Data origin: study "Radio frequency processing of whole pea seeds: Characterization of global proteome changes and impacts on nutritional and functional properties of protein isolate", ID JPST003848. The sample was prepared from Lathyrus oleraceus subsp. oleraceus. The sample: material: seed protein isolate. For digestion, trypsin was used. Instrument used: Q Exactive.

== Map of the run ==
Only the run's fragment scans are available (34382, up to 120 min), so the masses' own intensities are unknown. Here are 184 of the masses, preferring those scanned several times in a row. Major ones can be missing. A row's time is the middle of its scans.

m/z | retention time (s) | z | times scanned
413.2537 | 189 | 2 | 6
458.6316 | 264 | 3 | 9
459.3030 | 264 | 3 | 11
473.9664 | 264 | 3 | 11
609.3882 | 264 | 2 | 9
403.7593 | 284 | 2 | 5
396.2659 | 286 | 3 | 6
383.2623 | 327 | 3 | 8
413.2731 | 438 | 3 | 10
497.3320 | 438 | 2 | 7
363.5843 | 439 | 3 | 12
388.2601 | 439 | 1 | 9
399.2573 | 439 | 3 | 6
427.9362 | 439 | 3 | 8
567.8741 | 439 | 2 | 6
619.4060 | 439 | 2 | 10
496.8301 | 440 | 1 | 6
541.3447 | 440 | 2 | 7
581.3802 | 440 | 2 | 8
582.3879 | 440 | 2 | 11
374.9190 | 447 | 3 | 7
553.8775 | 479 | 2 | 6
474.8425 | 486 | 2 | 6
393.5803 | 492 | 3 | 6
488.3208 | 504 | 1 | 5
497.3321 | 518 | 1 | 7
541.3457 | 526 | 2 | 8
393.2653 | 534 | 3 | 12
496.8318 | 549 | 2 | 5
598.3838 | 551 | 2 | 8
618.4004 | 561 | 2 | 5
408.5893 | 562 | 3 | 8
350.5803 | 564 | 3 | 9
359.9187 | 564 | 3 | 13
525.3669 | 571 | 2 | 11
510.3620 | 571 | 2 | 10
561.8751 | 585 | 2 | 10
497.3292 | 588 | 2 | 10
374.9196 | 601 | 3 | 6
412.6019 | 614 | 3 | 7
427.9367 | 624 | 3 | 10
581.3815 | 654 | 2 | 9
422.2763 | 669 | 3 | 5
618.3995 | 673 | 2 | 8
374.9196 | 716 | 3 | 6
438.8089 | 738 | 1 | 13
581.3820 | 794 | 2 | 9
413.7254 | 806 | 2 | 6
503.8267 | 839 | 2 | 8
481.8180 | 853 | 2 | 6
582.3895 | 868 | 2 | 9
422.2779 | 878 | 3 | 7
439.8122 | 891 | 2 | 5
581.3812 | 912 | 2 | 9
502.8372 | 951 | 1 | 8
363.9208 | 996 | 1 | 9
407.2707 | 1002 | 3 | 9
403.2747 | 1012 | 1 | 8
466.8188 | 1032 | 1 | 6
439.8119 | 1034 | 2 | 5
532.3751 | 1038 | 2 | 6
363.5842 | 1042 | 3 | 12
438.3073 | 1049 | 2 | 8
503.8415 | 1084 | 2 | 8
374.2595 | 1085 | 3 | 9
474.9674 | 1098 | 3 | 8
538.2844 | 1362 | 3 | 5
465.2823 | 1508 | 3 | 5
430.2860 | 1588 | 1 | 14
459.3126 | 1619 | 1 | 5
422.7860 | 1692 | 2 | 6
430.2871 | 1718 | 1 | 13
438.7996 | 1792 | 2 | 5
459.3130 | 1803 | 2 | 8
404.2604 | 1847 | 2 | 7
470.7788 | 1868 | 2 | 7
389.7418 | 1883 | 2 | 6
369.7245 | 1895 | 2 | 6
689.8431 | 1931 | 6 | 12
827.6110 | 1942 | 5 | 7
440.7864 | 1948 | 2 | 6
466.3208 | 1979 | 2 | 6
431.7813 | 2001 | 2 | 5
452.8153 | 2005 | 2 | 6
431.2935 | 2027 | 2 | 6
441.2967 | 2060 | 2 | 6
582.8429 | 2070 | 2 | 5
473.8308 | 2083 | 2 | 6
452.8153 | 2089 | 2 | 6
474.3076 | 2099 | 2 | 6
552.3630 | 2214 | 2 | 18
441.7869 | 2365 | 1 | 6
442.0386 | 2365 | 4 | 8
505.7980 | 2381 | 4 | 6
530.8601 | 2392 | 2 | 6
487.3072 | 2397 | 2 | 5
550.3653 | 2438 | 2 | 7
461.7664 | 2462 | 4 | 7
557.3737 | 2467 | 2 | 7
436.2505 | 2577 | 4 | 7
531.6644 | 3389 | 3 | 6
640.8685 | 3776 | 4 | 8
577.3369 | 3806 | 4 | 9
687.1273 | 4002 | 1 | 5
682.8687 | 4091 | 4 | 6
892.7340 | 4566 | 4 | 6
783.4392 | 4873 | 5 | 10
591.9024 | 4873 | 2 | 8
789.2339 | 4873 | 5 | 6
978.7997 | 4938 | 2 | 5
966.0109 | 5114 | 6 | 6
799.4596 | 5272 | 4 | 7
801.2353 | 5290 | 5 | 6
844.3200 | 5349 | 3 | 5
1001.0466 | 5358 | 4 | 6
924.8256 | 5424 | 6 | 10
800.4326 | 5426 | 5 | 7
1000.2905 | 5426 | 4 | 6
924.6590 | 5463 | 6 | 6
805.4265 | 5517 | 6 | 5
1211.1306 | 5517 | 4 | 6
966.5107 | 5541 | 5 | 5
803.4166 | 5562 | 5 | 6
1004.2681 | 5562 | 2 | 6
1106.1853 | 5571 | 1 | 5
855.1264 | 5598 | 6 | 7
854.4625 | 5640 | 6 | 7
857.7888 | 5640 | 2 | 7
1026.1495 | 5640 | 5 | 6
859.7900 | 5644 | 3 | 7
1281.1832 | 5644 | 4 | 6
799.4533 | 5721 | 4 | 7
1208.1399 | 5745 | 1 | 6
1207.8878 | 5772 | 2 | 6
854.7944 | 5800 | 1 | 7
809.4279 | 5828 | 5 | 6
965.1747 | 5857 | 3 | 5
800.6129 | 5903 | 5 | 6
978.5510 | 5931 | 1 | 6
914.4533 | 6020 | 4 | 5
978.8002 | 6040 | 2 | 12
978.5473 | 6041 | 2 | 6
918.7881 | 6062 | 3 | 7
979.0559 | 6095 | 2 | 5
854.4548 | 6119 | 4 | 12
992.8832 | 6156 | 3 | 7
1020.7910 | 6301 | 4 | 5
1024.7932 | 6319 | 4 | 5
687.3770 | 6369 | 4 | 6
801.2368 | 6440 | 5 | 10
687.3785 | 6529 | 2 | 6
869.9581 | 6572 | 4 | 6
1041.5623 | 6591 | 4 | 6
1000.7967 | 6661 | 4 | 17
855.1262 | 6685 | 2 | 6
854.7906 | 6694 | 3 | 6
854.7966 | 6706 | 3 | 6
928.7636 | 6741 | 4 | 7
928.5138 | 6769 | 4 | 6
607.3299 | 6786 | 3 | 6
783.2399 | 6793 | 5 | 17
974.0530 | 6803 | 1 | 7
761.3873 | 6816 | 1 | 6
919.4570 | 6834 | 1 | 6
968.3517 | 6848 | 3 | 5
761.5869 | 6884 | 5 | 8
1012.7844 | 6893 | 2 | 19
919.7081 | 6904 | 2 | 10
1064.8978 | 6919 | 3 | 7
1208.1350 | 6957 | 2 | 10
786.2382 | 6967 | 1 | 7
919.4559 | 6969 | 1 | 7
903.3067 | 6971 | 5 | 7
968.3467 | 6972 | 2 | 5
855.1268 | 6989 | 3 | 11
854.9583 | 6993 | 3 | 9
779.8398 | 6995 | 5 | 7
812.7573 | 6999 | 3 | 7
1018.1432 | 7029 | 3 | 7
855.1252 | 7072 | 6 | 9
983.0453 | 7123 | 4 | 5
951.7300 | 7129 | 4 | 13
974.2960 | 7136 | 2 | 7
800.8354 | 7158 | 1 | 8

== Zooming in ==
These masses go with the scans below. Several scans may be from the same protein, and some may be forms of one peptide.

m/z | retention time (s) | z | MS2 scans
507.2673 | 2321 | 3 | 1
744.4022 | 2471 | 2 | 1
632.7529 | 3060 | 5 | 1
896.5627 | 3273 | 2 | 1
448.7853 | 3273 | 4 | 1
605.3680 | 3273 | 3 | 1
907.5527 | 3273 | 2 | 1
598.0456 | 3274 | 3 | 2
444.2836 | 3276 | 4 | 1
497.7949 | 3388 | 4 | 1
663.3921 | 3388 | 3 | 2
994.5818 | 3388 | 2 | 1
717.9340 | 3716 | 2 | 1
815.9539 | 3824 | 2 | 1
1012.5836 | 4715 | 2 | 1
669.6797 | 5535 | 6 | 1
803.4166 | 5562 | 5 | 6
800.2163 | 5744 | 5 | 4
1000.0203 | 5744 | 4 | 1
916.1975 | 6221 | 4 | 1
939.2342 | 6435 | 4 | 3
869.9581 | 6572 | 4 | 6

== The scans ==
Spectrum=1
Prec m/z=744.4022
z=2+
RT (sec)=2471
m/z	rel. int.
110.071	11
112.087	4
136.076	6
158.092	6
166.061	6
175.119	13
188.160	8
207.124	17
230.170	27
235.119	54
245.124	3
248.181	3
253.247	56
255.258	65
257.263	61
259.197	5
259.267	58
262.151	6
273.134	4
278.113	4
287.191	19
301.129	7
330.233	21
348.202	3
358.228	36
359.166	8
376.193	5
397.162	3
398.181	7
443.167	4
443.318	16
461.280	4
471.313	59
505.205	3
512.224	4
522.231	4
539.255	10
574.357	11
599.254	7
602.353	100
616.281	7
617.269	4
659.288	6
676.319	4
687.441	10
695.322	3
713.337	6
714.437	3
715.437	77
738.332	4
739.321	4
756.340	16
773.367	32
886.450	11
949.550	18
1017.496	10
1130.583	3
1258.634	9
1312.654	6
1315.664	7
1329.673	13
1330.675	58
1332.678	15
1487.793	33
Peaks accounted for: y1 +R at 175.119; y2 +S at 262.151; y3 +N at 376.193; y4 +Y at 539.255; y5 +H at 676.319; y6 +P at 773.367; y7 +L at 886.450; y8 +M at 1017.496; y9 +L at 1130.583; b1 +(+229.16)-G at 287.191; b2 +A at 358.228; b3 +L at 471.313; b4 +M at 602.353; b5 +L at 715.437; b7 +PH at 949.550; y1-NH3 at 158.092; y2-NH3 at 245.124; y3-NH3 at 359.166; y4-NH3 at 522.231; y5-NH3 at 659.288; y6-NH3 at 756.340; a1 at 259.197; a2 at 330.233; a3 at 443.318; a4 at 574.357; a5 at 687.441; p at 1487.793; int. PH-CO at 207.124; int. PH at 235.119; int. HY-CO at 273.134; int. YN at 278.113; int. HY at 301.129; int. LPH at 348.202; int. PHY at 398.181; int. PHYN at 512.224; int. PHYNS at 599.254; imm H at 110.071; imm R-NH3 at 112.087; imm Y at 136.076; cleaved tag at 230.170
Proposed peptide: (+229.16)-GALMLPHYNSR, 99%
Source protein: Convicilin (cvc, Q9M3X6)

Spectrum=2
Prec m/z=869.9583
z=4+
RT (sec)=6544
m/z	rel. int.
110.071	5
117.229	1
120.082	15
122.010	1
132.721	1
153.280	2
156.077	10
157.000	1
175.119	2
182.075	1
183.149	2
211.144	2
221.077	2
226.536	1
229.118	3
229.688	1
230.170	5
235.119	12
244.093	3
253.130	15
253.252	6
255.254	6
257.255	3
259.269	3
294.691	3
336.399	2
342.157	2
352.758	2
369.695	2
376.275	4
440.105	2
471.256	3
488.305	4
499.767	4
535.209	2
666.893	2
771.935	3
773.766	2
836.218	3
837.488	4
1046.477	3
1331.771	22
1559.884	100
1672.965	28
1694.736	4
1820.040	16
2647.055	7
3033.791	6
Peaks accounted for: y1 +H at 156.077; y2 +P at 253.130; b4++ at 488.305; b7 +LQD at 1331.771; b9 +LD at 1559.884; b10 +L at 1672.965; b11 +F at 1820.040; y2-H2O at 235.119; b9-NH3++ at 771.935; int. LP-CO at 183.149; int. LP at 211.144; int. DL at 229.118; int. QD at 244.093; imm H at 110.071; imm F at 120.082; cleaved tag at 230.170
Proposed peptide: [+229.1629]-K[+229.1629]YPQLQDLDLFVSC[+45.9877]VEINEGALMLPH, 90%
Source protein: Convicilin (cvc, Q9M3X6)

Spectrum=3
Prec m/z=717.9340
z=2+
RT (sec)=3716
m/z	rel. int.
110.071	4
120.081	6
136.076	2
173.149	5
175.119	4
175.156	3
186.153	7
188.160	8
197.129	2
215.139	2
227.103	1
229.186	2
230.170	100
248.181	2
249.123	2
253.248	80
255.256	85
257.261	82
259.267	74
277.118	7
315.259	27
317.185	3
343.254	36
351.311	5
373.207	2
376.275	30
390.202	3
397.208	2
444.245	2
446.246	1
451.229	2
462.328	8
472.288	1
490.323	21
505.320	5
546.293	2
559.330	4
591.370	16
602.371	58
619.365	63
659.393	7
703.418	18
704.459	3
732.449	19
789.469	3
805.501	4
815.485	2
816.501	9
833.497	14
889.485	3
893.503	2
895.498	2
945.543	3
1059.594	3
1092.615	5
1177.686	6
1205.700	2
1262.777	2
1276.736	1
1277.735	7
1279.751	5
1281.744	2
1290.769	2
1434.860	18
Peaks accounted for: y1 +K(+229.16) at 376.275; y2 +E at 505.320; y3 +P at 602.371; y4 +T at 703.418; y5 +I at 816.501; y6 +E at 945.543; y7 +F at 1092.615; b1 +(+229.16)-L at 343.254; b2 +F at 490.323; b3 +E at 619.365; b4 +I at 732.449; b5 +T at 833.497; b7 +PE at 1059.594; b5-H2O at 815.485; a1 at 315.259; a2 at 462.328; a3 at 591.370; a4 at 704.459; a5 at 805.501; p at 1434.860; int. FEI at 390.202; imm F at 120.081; cleaved tag at 230.170
Proposed peptide: (+229.16)-LFEITPEK(+229.16), 99%
Source protein: Convicilin (cvc, Q9M3X6)

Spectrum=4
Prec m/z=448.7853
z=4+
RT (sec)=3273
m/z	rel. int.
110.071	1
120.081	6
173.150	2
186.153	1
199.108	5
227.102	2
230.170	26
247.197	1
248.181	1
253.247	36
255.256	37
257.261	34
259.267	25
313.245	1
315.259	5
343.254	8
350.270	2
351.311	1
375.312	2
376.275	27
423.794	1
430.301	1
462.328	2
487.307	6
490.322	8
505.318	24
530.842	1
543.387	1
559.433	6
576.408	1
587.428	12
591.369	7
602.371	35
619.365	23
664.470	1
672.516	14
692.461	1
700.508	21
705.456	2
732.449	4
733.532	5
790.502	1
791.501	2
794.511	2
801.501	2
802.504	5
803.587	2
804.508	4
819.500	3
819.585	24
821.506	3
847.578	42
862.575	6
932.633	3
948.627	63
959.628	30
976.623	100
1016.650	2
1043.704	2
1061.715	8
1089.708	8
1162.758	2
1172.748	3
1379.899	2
Against scan 3, this peptide measures about 357.26 Da heavier. Shared peaks include scan 3's b1, b2, b3, b4 and y1. Moved by the same mass: scan 3's y2 to 862.575 (y3 here), y3 to 959.628 (y4 here).
Peaks accounted for: y1 +K(+229.16) at 376.275; y2 +K(+229.16) at 733.532; y3 +E at 862.575; y4 +P at 959.628; y5++ +T at 530.842; b1 +(+229.16)-L at 343.254; b2 +F at 490.322; b3 +E at 619.365; b4 +I at 732.449; a1 at 315.259; a2 at 462.328; a3 at 591.369; imm F at 120.081; cleaved tag at 230.170
Proposed peptide: (+229.16)-LFEITPEK(+229.16)K(+229.16), 99%
Source protein: Convicilin (cvc, Q9M3X6)

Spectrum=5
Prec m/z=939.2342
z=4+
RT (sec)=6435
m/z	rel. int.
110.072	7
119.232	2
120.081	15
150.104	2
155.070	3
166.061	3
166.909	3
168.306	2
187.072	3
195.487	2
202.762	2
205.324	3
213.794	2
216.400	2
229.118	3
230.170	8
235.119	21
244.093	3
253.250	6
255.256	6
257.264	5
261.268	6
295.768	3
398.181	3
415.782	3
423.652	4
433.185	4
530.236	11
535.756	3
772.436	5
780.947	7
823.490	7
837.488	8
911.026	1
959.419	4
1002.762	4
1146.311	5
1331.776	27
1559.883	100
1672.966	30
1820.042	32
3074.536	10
Compared with scan 2, the neutral mass is about 277.10 Da heavier. Shared peaks include that scan's b7, b9, b10 and b11. Shifted by that mass: scan 2's y1 to 433.185 (y3 here), y2 to 530.236 (y4 here).
Peaks accounted for: y3 +HYN at 433.185; y4 +P at 530.236; b7 at 1331.776; b9 +LD at 1559.883; b10 +L at 1672.966; b11 +F at 1820.042; int. EG at 187.072; int. DL at 229.118; int. PH at 235.119; int. QD at 244.093; int. PHY at 398.181; imm H at 110.072; imm F at 120.081; cleaved tag at 230.170
Proposed peptide: [+229.1629]-K[+229.1629]YPQLQDLDLFVSC[+45.9877]VEINEGALMLPHYN, 60%
Source protein: Convicilin (cvc, Q9M3X6), if the peptide is right

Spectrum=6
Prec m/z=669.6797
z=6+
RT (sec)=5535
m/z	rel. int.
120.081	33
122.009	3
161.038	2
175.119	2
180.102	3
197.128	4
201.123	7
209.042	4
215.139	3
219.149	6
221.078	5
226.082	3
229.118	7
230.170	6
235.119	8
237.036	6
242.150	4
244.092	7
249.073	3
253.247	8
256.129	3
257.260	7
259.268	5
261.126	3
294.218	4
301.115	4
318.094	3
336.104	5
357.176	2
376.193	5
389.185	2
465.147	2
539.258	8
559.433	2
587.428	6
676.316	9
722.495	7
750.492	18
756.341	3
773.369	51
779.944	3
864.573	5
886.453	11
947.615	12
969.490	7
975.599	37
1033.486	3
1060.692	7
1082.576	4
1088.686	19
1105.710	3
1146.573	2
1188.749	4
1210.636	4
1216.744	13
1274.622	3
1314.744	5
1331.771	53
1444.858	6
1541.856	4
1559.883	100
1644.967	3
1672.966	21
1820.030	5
Relative to scan 2, the neutral mass is about 536.23 Da heavier. Recurring here: scan 2's b7, b9, b10 and b11.
Peaks accounted for: y1 +R at 175.119; y3 +NS at 376.193; y4 +Y at 539.258; y5 +H at 676.316; y6 +P at 773.369; y7 +L at 886.453; y8 +M[+15.9949] at 1033.486; y9 +L at 1146.573; y11 +GA at 1274.622; b1 +[+229.1629]-K[+229.1629] at 587.428; b1++ at 294.218; b2 +Y at 750.492; b4 +PQ at 975.599; b5 +L at 1088.686; b6 +Q at 1216.744; b7 +D at 1331.771; b8 +L at 1444.858; b9 +D at 1559.883; b10 +L at 1672.966; b11 +F at 1820.030; y4-H2O++ at 261.126; y6-NH3 at 756.341; y8-CH4SO at 969.490; y9-CH4SO at 1082.576; y11-CH4SO at 1210.636; b7-NH3 at 1314.744; a1 at 559.433; a2 at 722.495; a5 at 1060.692; a6 at 1188.749; a10 at 1644.967; int. DL-CO at 201.123; int. SC[+45.9877]-CO at 209.042; int. C[+45.9877]V-CO at 221.078; int. DL at 229.118; int. PH at 235.119; int. SC[+45.9877] at 237.036; int. QL at 242.150; int. QD at 244.092; int. C[+45.9877]V at 249.073; int. NEG at 301.115; int. VSC[+45.9877]-H2O at 318.094; int. VSC[+45.9877] at 336.104; int. LQD at 357.176; int. YPQ at 389.185; int. SC[+45.9877]VE at 465.147; imm F at 120.081; cleaved tag at 230.170
Proposed peptide: [+229.1629]-K[+229.1629]YPQLQDLDLFVSC[+45.9877]VEINEGALM[+15.9949]LPHYNSR, 90%
Source protein: Convicilin (cvc, Q9M3X6)

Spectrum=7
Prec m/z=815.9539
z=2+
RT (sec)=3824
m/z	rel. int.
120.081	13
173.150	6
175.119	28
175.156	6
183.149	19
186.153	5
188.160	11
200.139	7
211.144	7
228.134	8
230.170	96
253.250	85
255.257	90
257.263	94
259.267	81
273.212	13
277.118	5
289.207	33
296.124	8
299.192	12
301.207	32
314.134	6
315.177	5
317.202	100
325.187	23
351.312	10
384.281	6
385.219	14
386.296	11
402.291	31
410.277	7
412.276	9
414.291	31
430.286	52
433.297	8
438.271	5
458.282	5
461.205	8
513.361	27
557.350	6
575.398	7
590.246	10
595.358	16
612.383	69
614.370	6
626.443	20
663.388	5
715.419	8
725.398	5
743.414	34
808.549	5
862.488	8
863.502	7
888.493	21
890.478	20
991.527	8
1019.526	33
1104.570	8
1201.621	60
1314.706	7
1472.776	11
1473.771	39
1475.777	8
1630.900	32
Peaks accounted for: y1 +R at 175.119; y5 at 612.383; y7 +FE at 888.493; y9 +SE at 1104.570; y10 +P at 1201.621; y11 +L at 1314.706; b1 +(+229.16)-S at 317.202; b2 +L at 430.286; b4 +PS at 614.370; b5 +E at 743.414; b6 +F at 890.478; b7 +E at 1019.526; y3-NH3 at 385.219; y5-NH3 at 595.358; b2-H2O at 412.276; b5-H2O at 725.398; a1 at 289.207; a2 at 402.291; a5 at 715.419; a6 at 862.488; a7 at 991.527; p at 1630.900; int. PSE-H2O at 296.124; int. PSE at 314.134; int. PIN at 325.187; int. PINL at 438.271; int. PSEF at 461.205; int. PSEFE at 590.246; imm F at 120.081; cleaved tag at 230.170
Proposed peptide: (+229.16)-SLPSEFEPINLR, 99%
Source protein: Convicilin (cvc, Q9M3X6)

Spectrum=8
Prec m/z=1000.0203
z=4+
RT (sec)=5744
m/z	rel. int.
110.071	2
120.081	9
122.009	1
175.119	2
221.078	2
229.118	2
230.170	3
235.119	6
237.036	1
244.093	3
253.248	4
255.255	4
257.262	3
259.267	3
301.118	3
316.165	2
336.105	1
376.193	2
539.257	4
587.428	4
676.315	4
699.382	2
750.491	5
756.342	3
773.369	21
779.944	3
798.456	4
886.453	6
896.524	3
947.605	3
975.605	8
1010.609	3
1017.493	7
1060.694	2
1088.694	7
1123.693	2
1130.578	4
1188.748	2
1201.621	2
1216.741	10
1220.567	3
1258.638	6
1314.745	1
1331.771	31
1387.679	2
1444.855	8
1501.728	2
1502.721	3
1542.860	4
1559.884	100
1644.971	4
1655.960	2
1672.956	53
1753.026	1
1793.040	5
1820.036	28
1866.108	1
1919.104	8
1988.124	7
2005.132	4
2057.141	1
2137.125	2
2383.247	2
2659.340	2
Compared with scan 6, this peptide measures about 15.98 Da lighter. Shared peaks include scan 6's b10, b11, y1, y3, y4, y5, y6 and y7. Shifted by that mass: that scan's y8 to 1017.493, y9 to 1130.578, y11 to 1258.638.
Peaks accounted for: y1 +R at 175.119; y3 +NS at 376.193; y4 +Y at 539.257; y5 +H at 676.315; y6 +P at 773.369; y7 +L at 886.453; y8 +M at 1017.493; y9 +L at 1130.578; y10 +A at 1201.621; y11 +G at 1258.638; y12 +E at 1387.679; y13 +N at 1501.728; b1 +[+229.1629]-K[+229.1629] at 587.428; b2 +Y at 750.491; b4 +PQ at 975.605; b5 +L at 1088.694; b6 +Q at 1216.741; b7 +D at 1331.771; b8 +L at 1444.855; b9 +D at 1559.884; b10 +L at 1672.956; b11 +F at 1820.036; b12 +V at 1919.104; b16 at 2383.247; y6-NH3 at 756.342; y26-H2O++ at 1502.721; b7-NH3 at 1314.745; b9-NH3 at 1542.860; b13-H2O at 1988.124; b14-H2O at 2137.125; a4 at 947.605; a5 at 1060.694; a6 at 1188.748; a10 at 1644.971; int. DL at 229.118; int. PH at 235.119; int. SC[+45.9877] at 237.036; int. QD at 244.093; int. VSC[+45.9877] at 336.105; imm H at 110.071; imm F at 120.081; cleaved tag at 230.170
Proposed peptide: [+229.1629]-K[+229.1629]YPQLQDLDLFVSC[+45.9877]VEINEGALMLPHYNSR, 90%
Source protein: Convicilin (cvc, Q9M3X6)

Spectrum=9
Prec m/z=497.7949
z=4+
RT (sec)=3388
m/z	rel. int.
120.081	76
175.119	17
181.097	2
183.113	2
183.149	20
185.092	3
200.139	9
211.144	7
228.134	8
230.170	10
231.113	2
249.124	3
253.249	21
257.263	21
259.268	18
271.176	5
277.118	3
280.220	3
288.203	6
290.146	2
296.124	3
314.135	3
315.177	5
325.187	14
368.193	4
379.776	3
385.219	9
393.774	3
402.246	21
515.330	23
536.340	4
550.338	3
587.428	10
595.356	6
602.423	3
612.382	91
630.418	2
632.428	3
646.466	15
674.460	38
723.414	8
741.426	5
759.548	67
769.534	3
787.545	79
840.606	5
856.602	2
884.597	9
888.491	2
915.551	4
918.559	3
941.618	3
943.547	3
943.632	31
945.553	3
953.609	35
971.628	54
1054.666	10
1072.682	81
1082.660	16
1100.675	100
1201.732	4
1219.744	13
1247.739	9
Compared with scan 7, the neutral mass is about 357.26 Da heavier. Shared peaks include scan 7's y1, y5 and y7. Shifted by that mass: that scan's b1 to 674.460 (b2 here), b2 to 787.545 (b3 here), b4 to 971.628 (b5 here), b5 to 1100.675 (b6 here), b6 to 1247.739 (b7 here).
Peaks accounted for: y1 +R at 175.119; y2 +L at 288.203; y3 +N at 402.246; y4 +I at 515.330; y5 +P at 612.382; y6 +E at 741.426; y7 +F at 888.491; b1 +(+229.16)-K(+229.16) at 587.428; b2 +S at 674.460; b3 +L at 787.545; b4 +P at 884.597; b5 +S at 971.628; b6 +E at 1100.675; b7 +F at 1247.739; y2-NH3 at 271.176; y3-NH3 at 385.219; y5-NH3 at 595.356; y6-H2O at 723.414; b3-H2O at 769.534; b6-H2O at 1082.660; a2 at 646.466; a3 at 759.548; a4 at 856.602; a5 at 943.632; a6 at 1072.682; a7 at 1219.744; int. LP-CO at 183.149; int. PS at 185.092; int. IN-CO at 200.139; int. LP at 211.144; int. IN at 228.134; int. EF-CO at 249.124; int. EF at 277.118; int. PSE-H2O at 296.124; int. PSE at 314.135; int. PIN at 325.187; imm F at 120.081; cleaved tag at 230.170
Proposed peptide: (+229.16)-K(+229.16)SLPSEFEPINLR, 99%
Source protein: Convicilin (cvc, Q9M3X6)

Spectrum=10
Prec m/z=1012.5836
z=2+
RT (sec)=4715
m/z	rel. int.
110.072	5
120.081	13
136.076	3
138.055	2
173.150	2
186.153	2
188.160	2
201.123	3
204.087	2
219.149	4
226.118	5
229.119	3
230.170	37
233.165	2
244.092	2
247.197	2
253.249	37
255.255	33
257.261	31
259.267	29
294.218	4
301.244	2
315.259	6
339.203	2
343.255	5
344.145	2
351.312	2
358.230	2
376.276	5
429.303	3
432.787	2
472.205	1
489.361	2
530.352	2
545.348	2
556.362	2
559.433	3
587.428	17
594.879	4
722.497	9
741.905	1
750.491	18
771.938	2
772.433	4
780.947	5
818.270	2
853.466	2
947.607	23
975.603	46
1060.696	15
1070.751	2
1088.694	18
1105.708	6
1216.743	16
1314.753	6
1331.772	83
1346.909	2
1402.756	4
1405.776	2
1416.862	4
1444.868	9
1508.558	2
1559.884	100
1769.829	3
Compared with scan 8, the neutral mass is about 1972.90 Da lighter. Recurring here: scan 8's b1, b2, b4, b5, b6, b7, b8 and b9.
Peaks accounted for: b1 +(+229.16)-K(+229.16) at 587.428; b2 +Y at 750.491; b4 +PQ at 975.603; b5 +L at 1088.694; b6 +Q at 1216.743; b7 +D at 1331.772; b8 +L at 1444.868; b9 +D at 1559.884; b7-NH3 at 1314.753; b9-NH3++ at 771.938; a1 at 559.433; a2 at 722.497; a4 at 947.607; a5 at 1060.696; a8 at 1416.862; int. DL-CO at 201.123; int. PQ at 226.118; int. DL at 229.119; int. QD at 244.092; int. PQL at 339.203; int. DLD at 344.145; int. QDLD at 472.205; imm F at 120.081; imm Y at 136.076; cleaved tag at 230.170
Proposed peptide: (+229.16)-K(+229.16)YPQLQDLDLFVS, 98%
Source protein: Convicilin (cvc, Q9M3X6)

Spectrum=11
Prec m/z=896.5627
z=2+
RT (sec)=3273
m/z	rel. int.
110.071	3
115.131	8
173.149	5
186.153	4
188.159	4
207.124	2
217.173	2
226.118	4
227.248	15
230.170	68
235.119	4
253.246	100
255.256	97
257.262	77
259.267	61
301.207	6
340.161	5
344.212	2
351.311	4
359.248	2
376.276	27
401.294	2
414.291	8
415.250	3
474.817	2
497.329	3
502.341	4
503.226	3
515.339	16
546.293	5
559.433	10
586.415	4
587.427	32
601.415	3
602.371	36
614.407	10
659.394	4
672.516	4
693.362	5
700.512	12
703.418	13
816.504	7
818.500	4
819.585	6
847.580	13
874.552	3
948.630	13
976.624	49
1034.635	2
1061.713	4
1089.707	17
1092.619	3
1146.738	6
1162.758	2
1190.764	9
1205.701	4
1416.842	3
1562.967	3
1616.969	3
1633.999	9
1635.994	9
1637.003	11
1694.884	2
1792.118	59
Relative to scan 3, the neutral mass is about 357.26 Da heavier. Shared peaks include that scan's y1, y3, y4, y5 and y7. Moved by the same mass: that scan's b1 to 700.512 (b2 here), b2 to 847.580 (b3 here), b3 to 976.624 (b4 here), b4 to 1089.707 (b5 here), b5 to 1190.764 (b6 here).
Peaks accounted for: y1 +K(+229.16) at 376.276; y3 +PE at 602.371; y4 +T at 703.418; y5 +I at 816.504; y7 +FE at 1092.619; y8 +L at 1205.701; b1 +(+229.16)-K(+229.16) at 587.427; b2 +L at 700.512; b3 +F at 847.580; b4 +E at 976.624; b5 +I at 1089.707; b6 +T at 1190.764; b8 +PE at 1416.842; y1-NH3 at 359.248; a1 at 559.433; a2 at 672.516; a3 at 819.585; a4 at 948.630; a5 at 1061.713; a6 at 1162.758; p at 1792.118; cleaved tag at 230.170
Proposed peptide: (+229.16)-K(+229.16)LFEITPEK(+229.16), 99%
Source protein: Convicilin (cvc, Q9M3X6)

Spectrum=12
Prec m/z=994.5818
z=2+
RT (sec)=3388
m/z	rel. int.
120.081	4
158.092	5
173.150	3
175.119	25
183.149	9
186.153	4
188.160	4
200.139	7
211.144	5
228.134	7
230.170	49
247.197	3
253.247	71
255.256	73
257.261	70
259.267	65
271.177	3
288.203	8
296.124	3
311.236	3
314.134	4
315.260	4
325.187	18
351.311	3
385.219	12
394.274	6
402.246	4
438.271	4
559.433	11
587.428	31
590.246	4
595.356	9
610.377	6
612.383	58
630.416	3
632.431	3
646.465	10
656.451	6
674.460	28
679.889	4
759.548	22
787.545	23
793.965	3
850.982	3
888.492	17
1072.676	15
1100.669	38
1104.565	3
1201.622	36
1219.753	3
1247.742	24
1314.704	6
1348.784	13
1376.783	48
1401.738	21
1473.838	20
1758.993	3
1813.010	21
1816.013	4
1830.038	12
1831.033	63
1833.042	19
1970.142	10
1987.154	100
Same neutral mass as scan 9, in a different charge state and at about the same time. The peaks in common include that scan's b3, b6, b7, y1, y2, y3, y5 and y7.
Peaks accounted for: y1 +R at 175.119; y2 +L at 288.203; y3 +N at 402.246; y5 +PI at 612.383; y7 +FE at 888.492; y9 +SE at 1104.565; y10 +P at 1201.622; y11 +L at 1314.704; y12 +S at 1401.738; b1 +(+229.16)-K(+229.16) at 587.428; b2 +S at 674.460; b3 +L at 787.545; b6 +PSE at 1100.669; b7 +F at 1247.742; b8 +E at 1376.783; b9 +P at 1473.838; b10++ +I at 793.965; b11++ +N at 850.982; y1-NH3 at 158.092; y2-NH3 at 271.177; y3-NH3 at 385.219; y5-NH3 at 595.356; b2-H2O at 656.451; b8-H2O++ at 679.889; a1 at 559.433; a2 at 646.465; a3 at 759.548; a6 at 1072.676; a8 at 1348.784; int. LP-CO at 183.149; int. IN-CO at 200.139; int. LP at 211.144; int. IN at 228.134; int. PSE-H2O at 296.124; int. PSE at 314.134; int. PIN at 325.187; int. PINL at 438.271; int. PSEFE at 590.246; imm F at 120.081; cleaved tag at 230.170
Proposed peptide: (+229.16)-K(+229.16)SLPSEFEPINLR, 99%
Source protein: Convicilin (cvc, Q9M3X6)

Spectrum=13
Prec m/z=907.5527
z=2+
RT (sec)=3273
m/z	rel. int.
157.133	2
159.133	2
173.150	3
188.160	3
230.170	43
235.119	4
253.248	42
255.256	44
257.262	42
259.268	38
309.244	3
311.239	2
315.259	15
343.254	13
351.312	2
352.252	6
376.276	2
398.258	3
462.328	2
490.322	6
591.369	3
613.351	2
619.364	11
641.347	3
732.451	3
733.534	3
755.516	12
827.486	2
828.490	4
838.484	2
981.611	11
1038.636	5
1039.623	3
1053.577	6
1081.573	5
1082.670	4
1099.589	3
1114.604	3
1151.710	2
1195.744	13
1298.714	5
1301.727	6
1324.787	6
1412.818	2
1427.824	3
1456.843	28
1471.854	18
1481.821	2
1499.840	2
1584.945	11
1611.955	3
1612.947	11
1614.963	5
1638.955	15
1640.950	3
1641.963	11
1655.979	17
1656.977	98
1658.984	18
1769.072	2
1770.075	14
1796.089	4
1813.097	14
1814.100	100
Peaks accounted for: y1 +K(+229.16) at 376.276; y2 +K(+229.16) at 733.534; y4 +PE(+21.98) at 981.611; y6 +IT at 1195.744; y7 +E at 1324.787; y8 +F at 1471.854; b1 +(+229.16)-L at 343.254; b2 +F at 490.322; b3 +E at 619.364; b4 +I at 732.451; b7 +TPE(+21.98) at 1081.573; a1 at 315.259; a2 at 462.328; a3 at 591.369; a7 at 1053.577; p at 1814.100; cleaved tag at 230.170
Proposed peptide: (+229.16)-LFEITPEK(+229.16)K(+229.16) with a sodium ion in place of a proton (+21.982 Da) (unlocalised), 40%
Source protein: Convicilin (cvc, Q9M3X6), if the peptide is right

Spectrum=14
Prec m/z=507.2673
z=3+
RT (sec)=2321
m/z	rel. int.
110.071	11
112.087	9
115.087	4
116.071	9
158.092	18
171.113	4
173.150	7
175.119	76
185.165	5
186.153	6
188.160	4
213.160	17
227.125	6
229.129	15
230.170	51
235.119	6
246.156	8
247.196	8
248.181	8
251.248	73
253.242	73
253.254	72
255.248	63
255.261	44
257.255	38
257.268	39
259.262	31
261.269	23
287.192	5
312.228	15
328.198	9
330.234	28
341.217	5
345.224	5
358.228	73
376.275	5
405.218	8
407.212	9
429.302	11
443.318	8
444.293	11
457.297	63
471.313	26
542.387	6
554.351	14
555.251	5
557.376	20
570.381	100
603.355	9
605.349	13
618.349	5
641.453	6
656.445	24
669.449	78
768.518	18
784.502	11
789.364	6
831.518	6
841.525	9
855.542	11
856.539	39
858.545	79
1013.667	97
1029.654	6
Peaks accounted for: y1 +R at 175.119; y6 at 789.364; b1 +(+229.16)-G at 287.192; b2 +A at 358.228; b3 +L at 471.313; b4 +M(+15.99) at 618.349; y1-NH3 at 158.092; b4-CH4SO at 554.351; a2 at 330.234; a3 at 443.318; imm H at 110.071; imm R-NH3 at 112.087; cleaved tag at 230.170
Proposed peptide: (+229.16)-GALM(+15.99)LPH(+15.99)YNSR, 20% / (+229.16)-GALM(+15.99)LP(+15.99)HYNSR, 15%
Source protein: Convicilin (cvc, Q9M3X6), if the peptide is right

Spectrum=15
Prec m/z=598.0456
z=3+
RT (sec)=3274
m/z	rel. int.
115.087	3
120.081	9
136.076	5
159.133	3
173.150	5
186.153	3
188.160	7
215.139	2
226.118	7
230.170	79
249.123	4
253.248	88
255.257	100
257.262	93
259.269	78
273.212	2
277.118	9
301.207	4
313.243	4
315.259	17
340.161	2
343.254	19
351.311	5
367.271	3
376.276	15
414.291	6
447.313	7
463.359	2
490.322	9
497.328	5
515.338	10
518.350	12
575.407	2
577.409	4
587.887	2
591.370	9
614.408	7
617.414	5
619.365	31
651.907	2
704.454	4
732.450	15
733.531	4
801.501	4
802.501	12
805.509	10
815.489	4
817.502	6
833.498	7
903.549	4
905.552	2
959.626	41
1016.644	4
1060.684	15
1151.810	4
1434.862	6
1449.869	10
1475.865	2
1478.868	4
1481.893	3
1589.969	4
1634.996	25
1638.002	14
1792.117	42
Same neutral mass as scan 4, at another charge and at about the same time. Shared peaks include that scan's b1, b2, b3, b4, y1, y2 and y4.
Peaks accounted for: y1 +K(+229.16) at 376.276; y2 +K(+229.16) at 733.531; y2++ at 367.271; y4 +PE at 959.626; y5 +T at 1060.684; y7++ +EI at 651.907; y8 +F at 1449.869; b1 +(+229.16)-L at 343.254; b2 +F at 490.322; b3 +E at 619.365; b4 +I at 732.450; b5 +T at 833.498; b5-H2O at 815.489; a1 at 315.259; a3 at 591.370; a4 at 704.454; p at 1792.117; imm F at 120.081; cleaved tag at 230.170
Proposed peptide: (+229.16)-LFEITPEK(+229.16)K(+229.16), 99%
Source protein: Convicilin (cvc, Q9M3X6)

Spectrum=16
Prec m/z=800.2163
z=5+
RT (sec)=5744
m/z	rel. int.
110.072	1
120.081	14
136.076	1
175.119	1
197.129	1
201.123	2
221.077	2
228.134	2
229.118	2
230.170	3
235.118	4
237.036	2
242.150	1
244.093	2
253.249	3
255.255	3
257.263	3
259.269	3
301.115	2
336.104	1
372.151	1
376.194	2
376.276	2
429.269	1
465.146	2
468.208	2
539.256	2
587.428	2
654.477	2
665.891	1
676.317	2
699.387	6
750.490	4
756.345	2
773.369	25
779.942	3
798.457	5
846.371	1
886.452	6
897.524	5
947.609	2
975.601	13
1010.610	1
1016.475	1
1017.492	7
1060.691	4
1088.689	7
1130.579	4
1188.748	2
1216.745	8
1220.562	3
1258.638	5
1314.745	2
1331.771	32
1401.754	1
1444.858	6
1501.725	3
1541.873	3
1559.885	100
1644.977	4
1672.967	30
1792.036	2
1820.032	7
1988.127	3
Same neutral mass as scan 8, in a different charge state and at about the same time. The peaks in common include that scan's y4, y5, y6, y7, y8, y9, y11 and y13.
Peaks accounted for: y1 +R at 175.119; y3 +NS at 376.194; y4 +Y at 539.256; y5 +H at 676.317; y6 +P at 773.369; y7 +L at 886.452; y8 +M at 1017.492; y9 +L at 1130.579; y11 +GA at 1258.638; y13 +NE at 1501.725; b1 +[+229.1629]-K[+229.1629] at 587.428; b2 +Y at 750.490; b4 +PQ at 975.601; b5 +L at 1088.689; b6 +Q at 1216.745; b7 +D at 1331.771; b8 +L at 1444.858; b9 +D at 1559.885; b10 +L at 1672.967; b11 +F at 1820.032; y6-NH3 at 756.345; b7-NH3 at 1314.745; b9-H2O at 1541.873; b13-H2O at 1988.127; a4 at 947.609; a5 at 1060.691; a6 at 1188.748; a10 at 1644.977; a11 at 1792.036; int. DL-CO at 201.123; int. IN at 228.134; int. DL at 229.118; int. PH at 235.118; int. SC[+45.9877] at 237.036; int. QL at 242.150; int. QD at 244.093; int. NEG at 301.115; int. VSC[+45.9877] at 336.104; int. NEGA at 372.151; int. SC[+45.9877]VE at 465.146; imm H at 110.072; imm F at 120.081; imm Y at 136.076; cleaved tag at 230.170
Proposed peptide: [+229.1629]-K[+229.1629]YPQLQDLDLFVSC[+45.9877]VEINEGALMLPHYNSR, 90%
Source protein: Convicilin (cvc, Q9M3X6)

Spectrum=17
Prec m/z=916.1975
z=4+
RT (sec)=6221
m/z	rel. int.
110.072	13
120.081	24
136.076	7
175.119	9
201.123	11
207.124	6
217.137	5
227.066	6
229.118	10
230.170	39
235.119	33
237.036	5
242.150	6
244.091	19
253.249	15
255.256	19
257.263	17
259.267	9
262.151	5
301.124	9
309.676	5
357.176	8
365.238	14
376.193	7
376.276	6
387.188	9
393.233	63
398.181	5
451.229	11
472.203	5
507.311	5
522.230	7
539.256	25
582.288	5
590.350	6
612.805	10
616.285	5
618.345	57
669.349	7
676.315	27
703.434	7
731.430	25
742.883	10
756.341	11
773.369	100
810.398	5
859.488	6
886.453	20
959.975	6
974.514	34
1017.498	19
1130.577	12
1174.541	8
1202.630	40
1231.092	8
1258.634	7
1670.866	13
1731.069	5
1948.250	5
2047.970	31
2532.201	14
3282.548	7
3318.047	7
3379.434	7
Peaks accounted for: y1 +R at 175.119; y2 +S at 262.151; y3 +N at 376.193; y4 +Y at 539.256; y5 +H at 676.315; y6 +P at 773.369; y6++ at 387.188; y7 +L at 886.453; y8 +M at 1017.498; y9 +L at 1130.577; y11 +GA at 1258.634; b1 +[+229.1629]-Y at 393.233; b3 +PQ at 618.345; b4 +L at 731.430; b5 +Q at 859.488; b6 +D at 974.514; b12 at 1670.866; b15 +C[+45.9877]VE at 2047.970; b20 at 2532.201; y4-NH3 at 522.230; y6-NH3 at 756.341; a1 at 365.238; a3 at 590.350; a4 at 703.434; int. DL-CO at 201.123; int. PH-CO at 207.124; int. DL at 229.118; int. PH at 235.119; int. SC[+45.9877] at 237.036; int. QL at 242.150; int. QD at 244.091; int. LQD at 357.176; int. PHY at 398.181; int. PQLQD at 582.288; imm H at 110.072; imm F at 120.081; imm Y at 136.076; cleaved tag at 230.170
Proposed peptide: (+229.16)-YPQLQDLDLFVSC(+45.99)VEINEGALMLPHYNSR, carrying a sodium ion in place of a proton (+21.982 Da) at an undetermined site, 40%
Source protein: Convicilin (cvc, Q9M3X6), if the peptide is right

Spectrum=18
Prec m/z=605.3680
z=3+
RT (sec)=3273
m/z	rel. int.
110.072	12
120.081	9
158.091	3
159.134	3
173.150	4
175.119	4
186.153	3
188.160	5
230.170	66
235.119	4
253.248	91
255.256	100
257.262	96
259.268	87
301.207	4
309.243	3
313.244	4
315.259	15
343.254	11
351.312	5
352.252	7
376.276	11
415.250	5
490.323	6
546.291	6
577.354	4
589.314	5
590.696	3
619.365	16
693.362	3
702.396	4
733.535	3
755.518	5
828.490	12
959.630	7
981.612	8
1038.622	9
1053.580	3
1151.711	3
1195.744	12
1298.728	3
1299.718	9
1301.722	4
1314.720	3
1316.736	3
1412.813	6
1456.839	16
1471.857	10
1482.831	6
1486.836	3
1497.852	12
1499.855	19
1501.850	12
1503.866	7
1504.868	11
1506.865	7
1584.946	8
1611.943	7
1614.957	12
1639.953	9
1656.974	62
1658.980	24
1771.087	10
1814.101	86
Peaks accounted for: y1 +K(+229.16) at 376.276; y2 +K(+229.16) at 733.535; y4 +PE(+21.98) at 981.612; y6 +IT at 1195.744; y8 +FE at 1471.857; b1 +(+229.16)-L at 343.254; b2 +F at 490.323; b3 +E at 619.365; a1 at 315.259; p at 1814.101; imm F at 120.081; cleaved tag at 230.170
Proposed peptide: (+229.16)-LFEITPEK(+229.16)K(+229.16) plus a sodium ion in place of a proton (+21.982 Da), site not determined, 40%
Source protein: Convicilin (cvc, Q9M3X6), if the peptide is right

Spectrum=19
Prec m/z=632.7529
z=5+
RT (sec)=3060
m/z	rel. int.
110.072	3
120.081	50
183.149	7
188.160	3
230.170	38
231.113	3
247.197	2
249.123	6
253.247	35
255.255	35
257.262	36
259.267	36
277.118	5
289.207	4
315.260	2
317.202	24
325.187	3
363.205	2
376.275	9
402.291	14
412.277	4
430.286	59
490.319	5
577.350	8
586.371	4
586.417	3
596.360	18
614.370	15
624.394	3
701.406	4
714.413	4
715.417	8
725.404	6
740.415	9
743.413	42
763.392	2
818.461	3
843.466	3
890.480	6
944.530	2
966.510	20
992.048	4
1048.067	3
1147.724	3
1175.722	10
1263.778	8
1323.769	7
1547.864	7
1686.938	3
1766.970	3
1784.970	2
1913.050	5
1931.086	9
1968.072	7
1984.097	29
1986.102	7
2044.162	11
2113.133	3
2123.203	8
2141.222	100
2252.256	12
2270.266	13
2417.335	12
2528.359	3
Relative to scan 7, this peptide measures about 1528.83 Da heavier. Recurring here: scan 7's b1, b2, b4, b5 and b6. Moved by the same mass: scan 7's y5 to 2141.222 (y14 here), y7 to 2417.335 (y16 here).
Peaks accounted for: y1 +K(+229.16) at 376.275; y2 +N at 490.319; y3 +S at 577.350; y4 +Y at 740.415; y6 +PE at 966.510; y7 +K(+229.16) at 1323.769; y9 +SH at 1547.864; y12 +NLR at 1931.086; y13 +I at 2044.162; y14 +P at 2141.222; y14+++ at 714.413; y15 +E at 2270.266; y16 +F at 2417.335; b1 +(+229.16)-S at 317.202; b2 +L at 430.286; b4 +PS at 614.370; b5 +E at 743.413; b6 +F at 890.480; y10-NH3 at 1686.938; y14-H2O at 2123.203; y15-H2O at 2252.256; y17-H2O at 2528.359; b2-H2O at 412.277; b4-H2O at 596.360; b5-H2O at 725.404; a1 at 289.207; a2 at 402.291; a5 at 715.417; int. EF-CO at 249.123; int. EF at 277.118; int. PIN at 325.187; imm H at 110.072; imm F at 120.081; cleaved tag at 230.170
Proposed peptide: (+229.16)-SLPSEFEPINLRSHK(+229.16)PEYSNK(+229.16), 99%
Source protein: Convicilin (cvc, Q9M3X6)

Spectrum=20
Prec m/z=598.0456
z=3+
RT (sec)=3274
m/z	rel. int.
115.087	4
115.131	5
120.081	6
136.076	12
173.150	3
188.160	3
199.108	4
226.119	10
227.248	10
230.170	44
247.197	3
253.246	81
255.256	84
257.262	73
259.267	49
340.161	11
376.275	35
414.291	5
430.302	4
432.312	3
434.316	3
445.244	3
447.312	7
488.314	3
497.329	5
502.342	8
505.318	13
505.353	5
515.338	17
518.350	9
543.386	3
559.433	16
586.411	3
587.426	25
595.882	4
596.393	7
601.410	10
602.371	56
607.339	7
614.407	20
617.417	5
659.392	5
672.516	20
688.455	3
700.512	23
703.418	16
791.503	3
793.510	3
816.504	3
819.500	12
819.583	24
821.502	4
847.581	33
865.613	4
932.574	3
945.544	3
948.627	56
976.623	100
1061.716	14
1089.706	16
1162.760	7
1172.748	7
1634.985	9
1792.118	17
The same neutral mass as scan 11, in a different charge state and at about the same time. The peaks in common include scan 11's b2, b3, b4, b5, y1, y3, y4 and y5.
Peaks accounted for: y1 +K(+229.16) at 376.275; y2 +E at 505.318; y3 +P at 602.371; y4 +T at 703.418; y5 +I at 816.504; y6 +E at 945.544; b1 +(+229.16)-K(+229.16) at 587.426; b2 +L at 700.512; b3 +F at 847.581; b4 +E at 976.623; b5 +I at 1089.706; b6++ +T at 595.882; b6-H2O at 1172.748; a1 at 559.433; a2 at 672.516; a3 at 819.583; a4 at 948.627; a5 at 1061.716; p at 1792.118; imm F at 120.081; cleaved tag at 230.170
Proposed peptide: (+229.16)-K(+229.16)LFEITPEK(+229.16), 99%
Source protein: Convicilin (cvc, Q9M3X6)

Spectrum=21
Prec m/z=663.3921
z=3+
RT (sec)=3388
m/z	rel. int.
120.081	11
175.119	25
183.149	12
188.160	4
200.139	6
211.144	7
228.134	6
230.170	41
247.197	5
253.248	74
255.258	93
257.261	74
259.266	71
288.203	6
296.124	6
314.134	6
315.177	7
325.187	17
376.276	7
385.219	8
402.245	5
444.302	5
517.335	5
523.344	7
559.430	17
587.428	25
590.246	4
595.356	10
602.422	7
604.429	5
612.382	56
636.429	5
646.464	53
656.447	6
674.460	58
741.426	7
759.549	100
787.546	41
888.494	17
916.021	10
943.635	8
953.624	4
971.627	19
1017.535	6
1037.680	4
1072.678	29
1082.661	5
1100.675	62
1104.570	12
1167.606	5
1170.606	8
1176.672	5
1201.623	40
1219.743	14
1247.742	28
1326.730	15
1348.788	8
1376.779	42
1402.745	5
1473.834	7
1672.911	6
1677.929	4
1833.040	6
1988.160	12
Same neutral mass as scan 9, in a different charge state and at about the same time. Shared peaks include scan 9's b6, b7, y1, y2, y3, y5, y6 and y7.
Peaks accounted for: y1 +R at 175.119; y2 +L at 288.203; y3 +N at 402.245; y5 +PI at 612.382; y6 +E at 741.426; y7 +F at 888.494; y8 +E at 1017.535; y9 +S at 1104.570; y10 +P at 1201.623; b1 +(+229.16)-K(+229.16) at 587.428; b2 +S at 674.460; b3 +L at 787.546; b5 +PS at 971.627; b6 +E at 1100.675; b7 +F at 1247.742; b8 +E at 1376.779; b9 +P at 1473.834; y3-NH3 at 385.219; y5-NH3 at 595.356; b2-H2O at 656.447; b5-H2O at 953.624; b6-H2O at 1082.661; a1 at 559.430; a2 at 646.464; a3 at 759.549; a5 at 943.635; a6 at 1072.678; a7 at 1219.743; a8 at 1348.788; p at 1988.160; int. LP-CO at 183.149; int. IN-CO at 200.139; int. LP at 211.144; int. IN at 228.134; int. PSE-H2O at 296.124; int. PSE at 314.134; int. PIN at 325.187; int. PSEFE at 590.246; imm F at 120.081; cleaved tag at 230.170
Proposed peptide: (+229.16)-K(+229.16)SLPSEFEPINLR, 99%
Source protein: Convicilin (cvc, Q9M3X6)

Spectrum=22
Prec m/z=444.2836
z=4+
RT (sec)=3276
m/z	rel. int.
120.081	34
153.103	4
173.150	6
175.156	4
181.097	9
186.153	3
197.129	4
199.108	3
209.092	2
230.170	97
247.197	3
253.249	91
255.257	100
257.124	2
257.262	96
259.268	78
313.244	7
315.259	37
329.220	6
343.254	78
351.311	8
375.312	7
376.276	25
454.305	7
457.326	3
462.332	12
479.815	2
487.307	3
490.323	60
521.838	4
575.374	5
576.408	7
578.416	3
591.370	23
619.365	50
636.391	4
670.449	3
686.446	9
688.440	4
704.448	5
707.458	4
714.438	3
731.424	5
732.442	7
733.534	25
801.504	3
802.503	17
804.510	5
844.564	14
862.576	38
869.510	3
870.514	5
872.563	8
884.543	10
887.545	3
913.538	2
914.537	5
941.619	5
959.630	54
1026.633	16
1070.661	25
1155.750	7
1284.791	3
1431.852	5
Relative to scan 4, the neutral mass is about 18.01 Da lighter. Shared peaks include scan 4's b1, b2, b3, b4, y1, y2, y3 and y4. Moved by the same mass, divided by the ion's charge: that scan's y5++ to 521.838.
Peaks accounted for: y1 +K(+229.16) at 376.276; y2 +K(+229.16) at 733.534; y3 +E at 862.576; y4 +P at 959.630; y5++ +T(-18.01) at 521.838; y6 +I at 1155.750; y7 +E at 1284.791; y8 +F at 1431.852; b1 +(+229.16)-L at 343.254; b2 +F at 490.323; b3 +E at 619.365; b4 +I at 732.442; y3-H2O at 844.564; y4-H2O at 941.619; b4-H2O at 714.438; a1 at 315.259; a2 at 462.332; a3 at 591.370; int. T(-18.01)P-CO at 153.103; int. T(-18.01)P at 181.097; int. IT(-18.01) at 197.129; int. EK(+229.16) at 487.307; imm F at 120.081; cleaved tag at 230.170
Proposed peptide: (+229.16)-LFEIT(-18.01)PEK(+229.16)K(+229.16), 90%
Source protein: Convicilin (cvc, Q9M3X6)

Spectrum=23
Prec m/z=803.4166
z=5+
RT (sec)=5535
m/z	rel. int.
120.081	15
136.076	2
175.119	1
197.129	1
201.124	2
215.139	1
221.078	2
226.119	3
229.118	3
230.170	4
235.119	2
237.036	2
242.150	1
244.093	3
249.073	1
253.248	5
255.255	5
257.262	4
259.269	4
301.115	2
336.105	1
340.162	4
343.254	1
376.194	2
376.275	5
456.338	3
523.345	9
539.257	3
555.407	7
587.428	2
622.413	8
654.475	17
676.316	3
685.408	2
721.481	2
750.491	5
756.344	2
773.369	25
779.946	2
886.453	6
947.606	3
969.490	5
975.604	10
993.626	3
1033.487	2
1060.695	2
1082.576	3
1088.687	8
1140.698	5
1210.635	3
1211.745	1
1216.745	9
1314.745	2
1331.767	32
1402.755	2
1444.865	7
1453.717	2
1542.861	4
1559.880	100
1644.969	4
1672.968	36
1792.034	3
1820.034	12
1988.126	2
The same neutral mass as scan 6, in a different charge state and at about the same time. Shared peaks include that scan's b11, y1, y3, y4, y5, y6, y7 and y8.
Peaks accounted for: y1 +R at 175.119; y3 +NS at 376.194; y4 +Y at 539.257; y5 +H at 676.316; y6 +P at 773.369; y7 +L at 886.453; y8 +M[+15.9949] at 1033.487; b1 +[+229.1629]-K[+229.1629] at 587.428; b2 +Y at 750.491; b4 +PQ at 975.604; b5 +L at 1088.687; b6 +Q at 1216.745; b7 +D at 1331.767; b8 +L at 1444.865; b9 +D at 1559.880; b10 +L at 1672.968; b11 +F at 1820.034; y6-NH3 at 756.344; y8-CH4SO at 969.490; y9-CH4SO at 1082.576; y11-CH4SO at 1210.635; y13-CH4SO at 1453.717; b7-NH3 at 1314.745; b9-NH3 at 1542.861; b13-H2O at 1988.126; a4 at 947.606; a5 at 1060.695; a10 at 1644.969; a11 at 1792.034; int. DL-CO at 201.124; int. C[+45.9877]V-CO at 221.078; int. PQ at 226.119; int. DL at 229.118; int. PH at 235.119; int. SC[+45.9877] at 237.036; int. QL at 242.150; int. QD at 244.093; int. C[+45.9877]V at 249.073; int. NEG at 301.115; int. VSC[+45.9877] at 336.105; imm F at 120.081; imm Y at 136.076; cleaved tag at 230.170
Proposed peptide: [+229.1629]-K[+229.1629]YPQLQDLDLFVSC[+45.9877]VEINEGALM[+15.9949]LPHYNSR, 90%
Source protein: Convicilin (cvc, Q9M3X6)

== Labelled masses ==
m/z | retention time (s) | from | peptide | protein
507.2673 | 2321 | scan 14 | (+229.16)-GALM(+15.99)LPH(+15.99)YNSR (only a guess) | cvc, if the peptide is right
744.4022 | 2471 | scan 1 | (+229.16)-GALMLPHYNSR | cvc
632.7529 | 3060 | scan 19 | (+229.16)-SLPSEFEPINLRSHK(+229.16)PEYSNK(+229.16) | cvc
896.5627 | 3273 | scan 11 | (+229.16)-K(+229.16)LFEITPEK(+229.16) | cvc
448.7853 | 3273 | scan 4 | (+229.16)-LFEITPEK(+229.16)K(+229.16) | cvc
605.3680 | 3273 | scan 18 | (+229.16)-LFEITPEK(+229.16)K(+229.16) with a sodium ion in place of a proton (+21.982 Da); the site is not settled (only a guess) | cvc, if the peptide is right
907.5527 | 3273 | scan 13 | (+229.16)-LFEITPEK(+229.16)K(+229.16) plus a sodium ion in place of a proton (+21.982 Da), site not determined (only a guess) | cvc, if the peptide is right
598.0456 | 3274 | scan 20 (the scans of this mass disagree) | (+229.16)-K(+229.16)LFEITPEK(+229.16) | cvc
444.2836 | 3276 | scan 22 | (+229.16)-LFEIT(-18.01)PEK(+229.16)K(+229.16) | cvc
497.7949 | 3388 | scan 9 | (+229.16)-K(+229.16)SLPSEFEPINLR | cvc
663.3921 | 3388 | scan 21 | (+229.16)-K(+229.16)SLPSEFEPINLR | cvc
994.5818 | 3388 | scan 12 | (+229.16)-K(+229.16)SLPSEFEPINLR | cvc
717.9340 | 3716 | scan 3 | (+229.16)-LFEITPEK(+229.16) | cvc
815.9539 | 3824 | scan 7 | (+229.16)-SLPSEFEPINLR | cvc
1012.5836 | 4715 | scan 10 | (+229.16)-K(+229.16)YPQLQDLDLFVS | cvc
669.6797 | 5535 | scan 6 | [+229.1629]-K[+229.1629]YPQLQDLDLFVSC[+45.9877]VEINEGALM[+15.9949]LPHYNSR | cvc
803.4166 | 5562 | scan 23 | [+229.1629]-K[+229.1629]YPQLQDLDLFVSC[+45.9877]VEINEGALM[+15.9949]LPHYNSR | cvc
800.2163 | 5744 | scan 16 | [+229.1629]-K[+229.1629]YPQLQDLDLFVSC[+45.9877]VEINEGALMLPHYNSR | cvc
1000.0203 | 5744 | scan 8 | [+229.1629]-K[+229.1629]YPQLQDLDLFVSC[+45.9877]VEINEGALMLPHYNSR | cvc
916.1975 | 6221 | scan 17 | (+229.16)-YPQLQDLDLFVSC(+45.99)VEINEGALMLPHYNSR plus a sodium ion in place of a proton (+21.982 Da), site not determined (only a guess) | cvc, if the peptide is right
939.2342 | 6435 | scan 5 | [+229.1629]-K[+229.1629]YPQLQDLDLFVSC[+45.9877]VEINEGALMLPHYN (uncertain) | cvc, if the peptide is right
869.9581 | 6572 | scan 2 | [+229.1629]-K[+229.1629]YPQLQDLDLFVSC[+45.9877]VEINEGALMLPH | cvc

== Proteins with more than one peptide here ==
- Scans 1, 2, 3, 4, 6, 7, 8, 9, 10, 11, 12, 15, 16, 19, 20, 21, 22 and 23: 10 peptides of Convicilin (cvc, Q9M3X6). These scans cover residues 403-424 and 427-465 of its 613 residues. Scans 5, 13, 14, 17 and 18 may belong here too.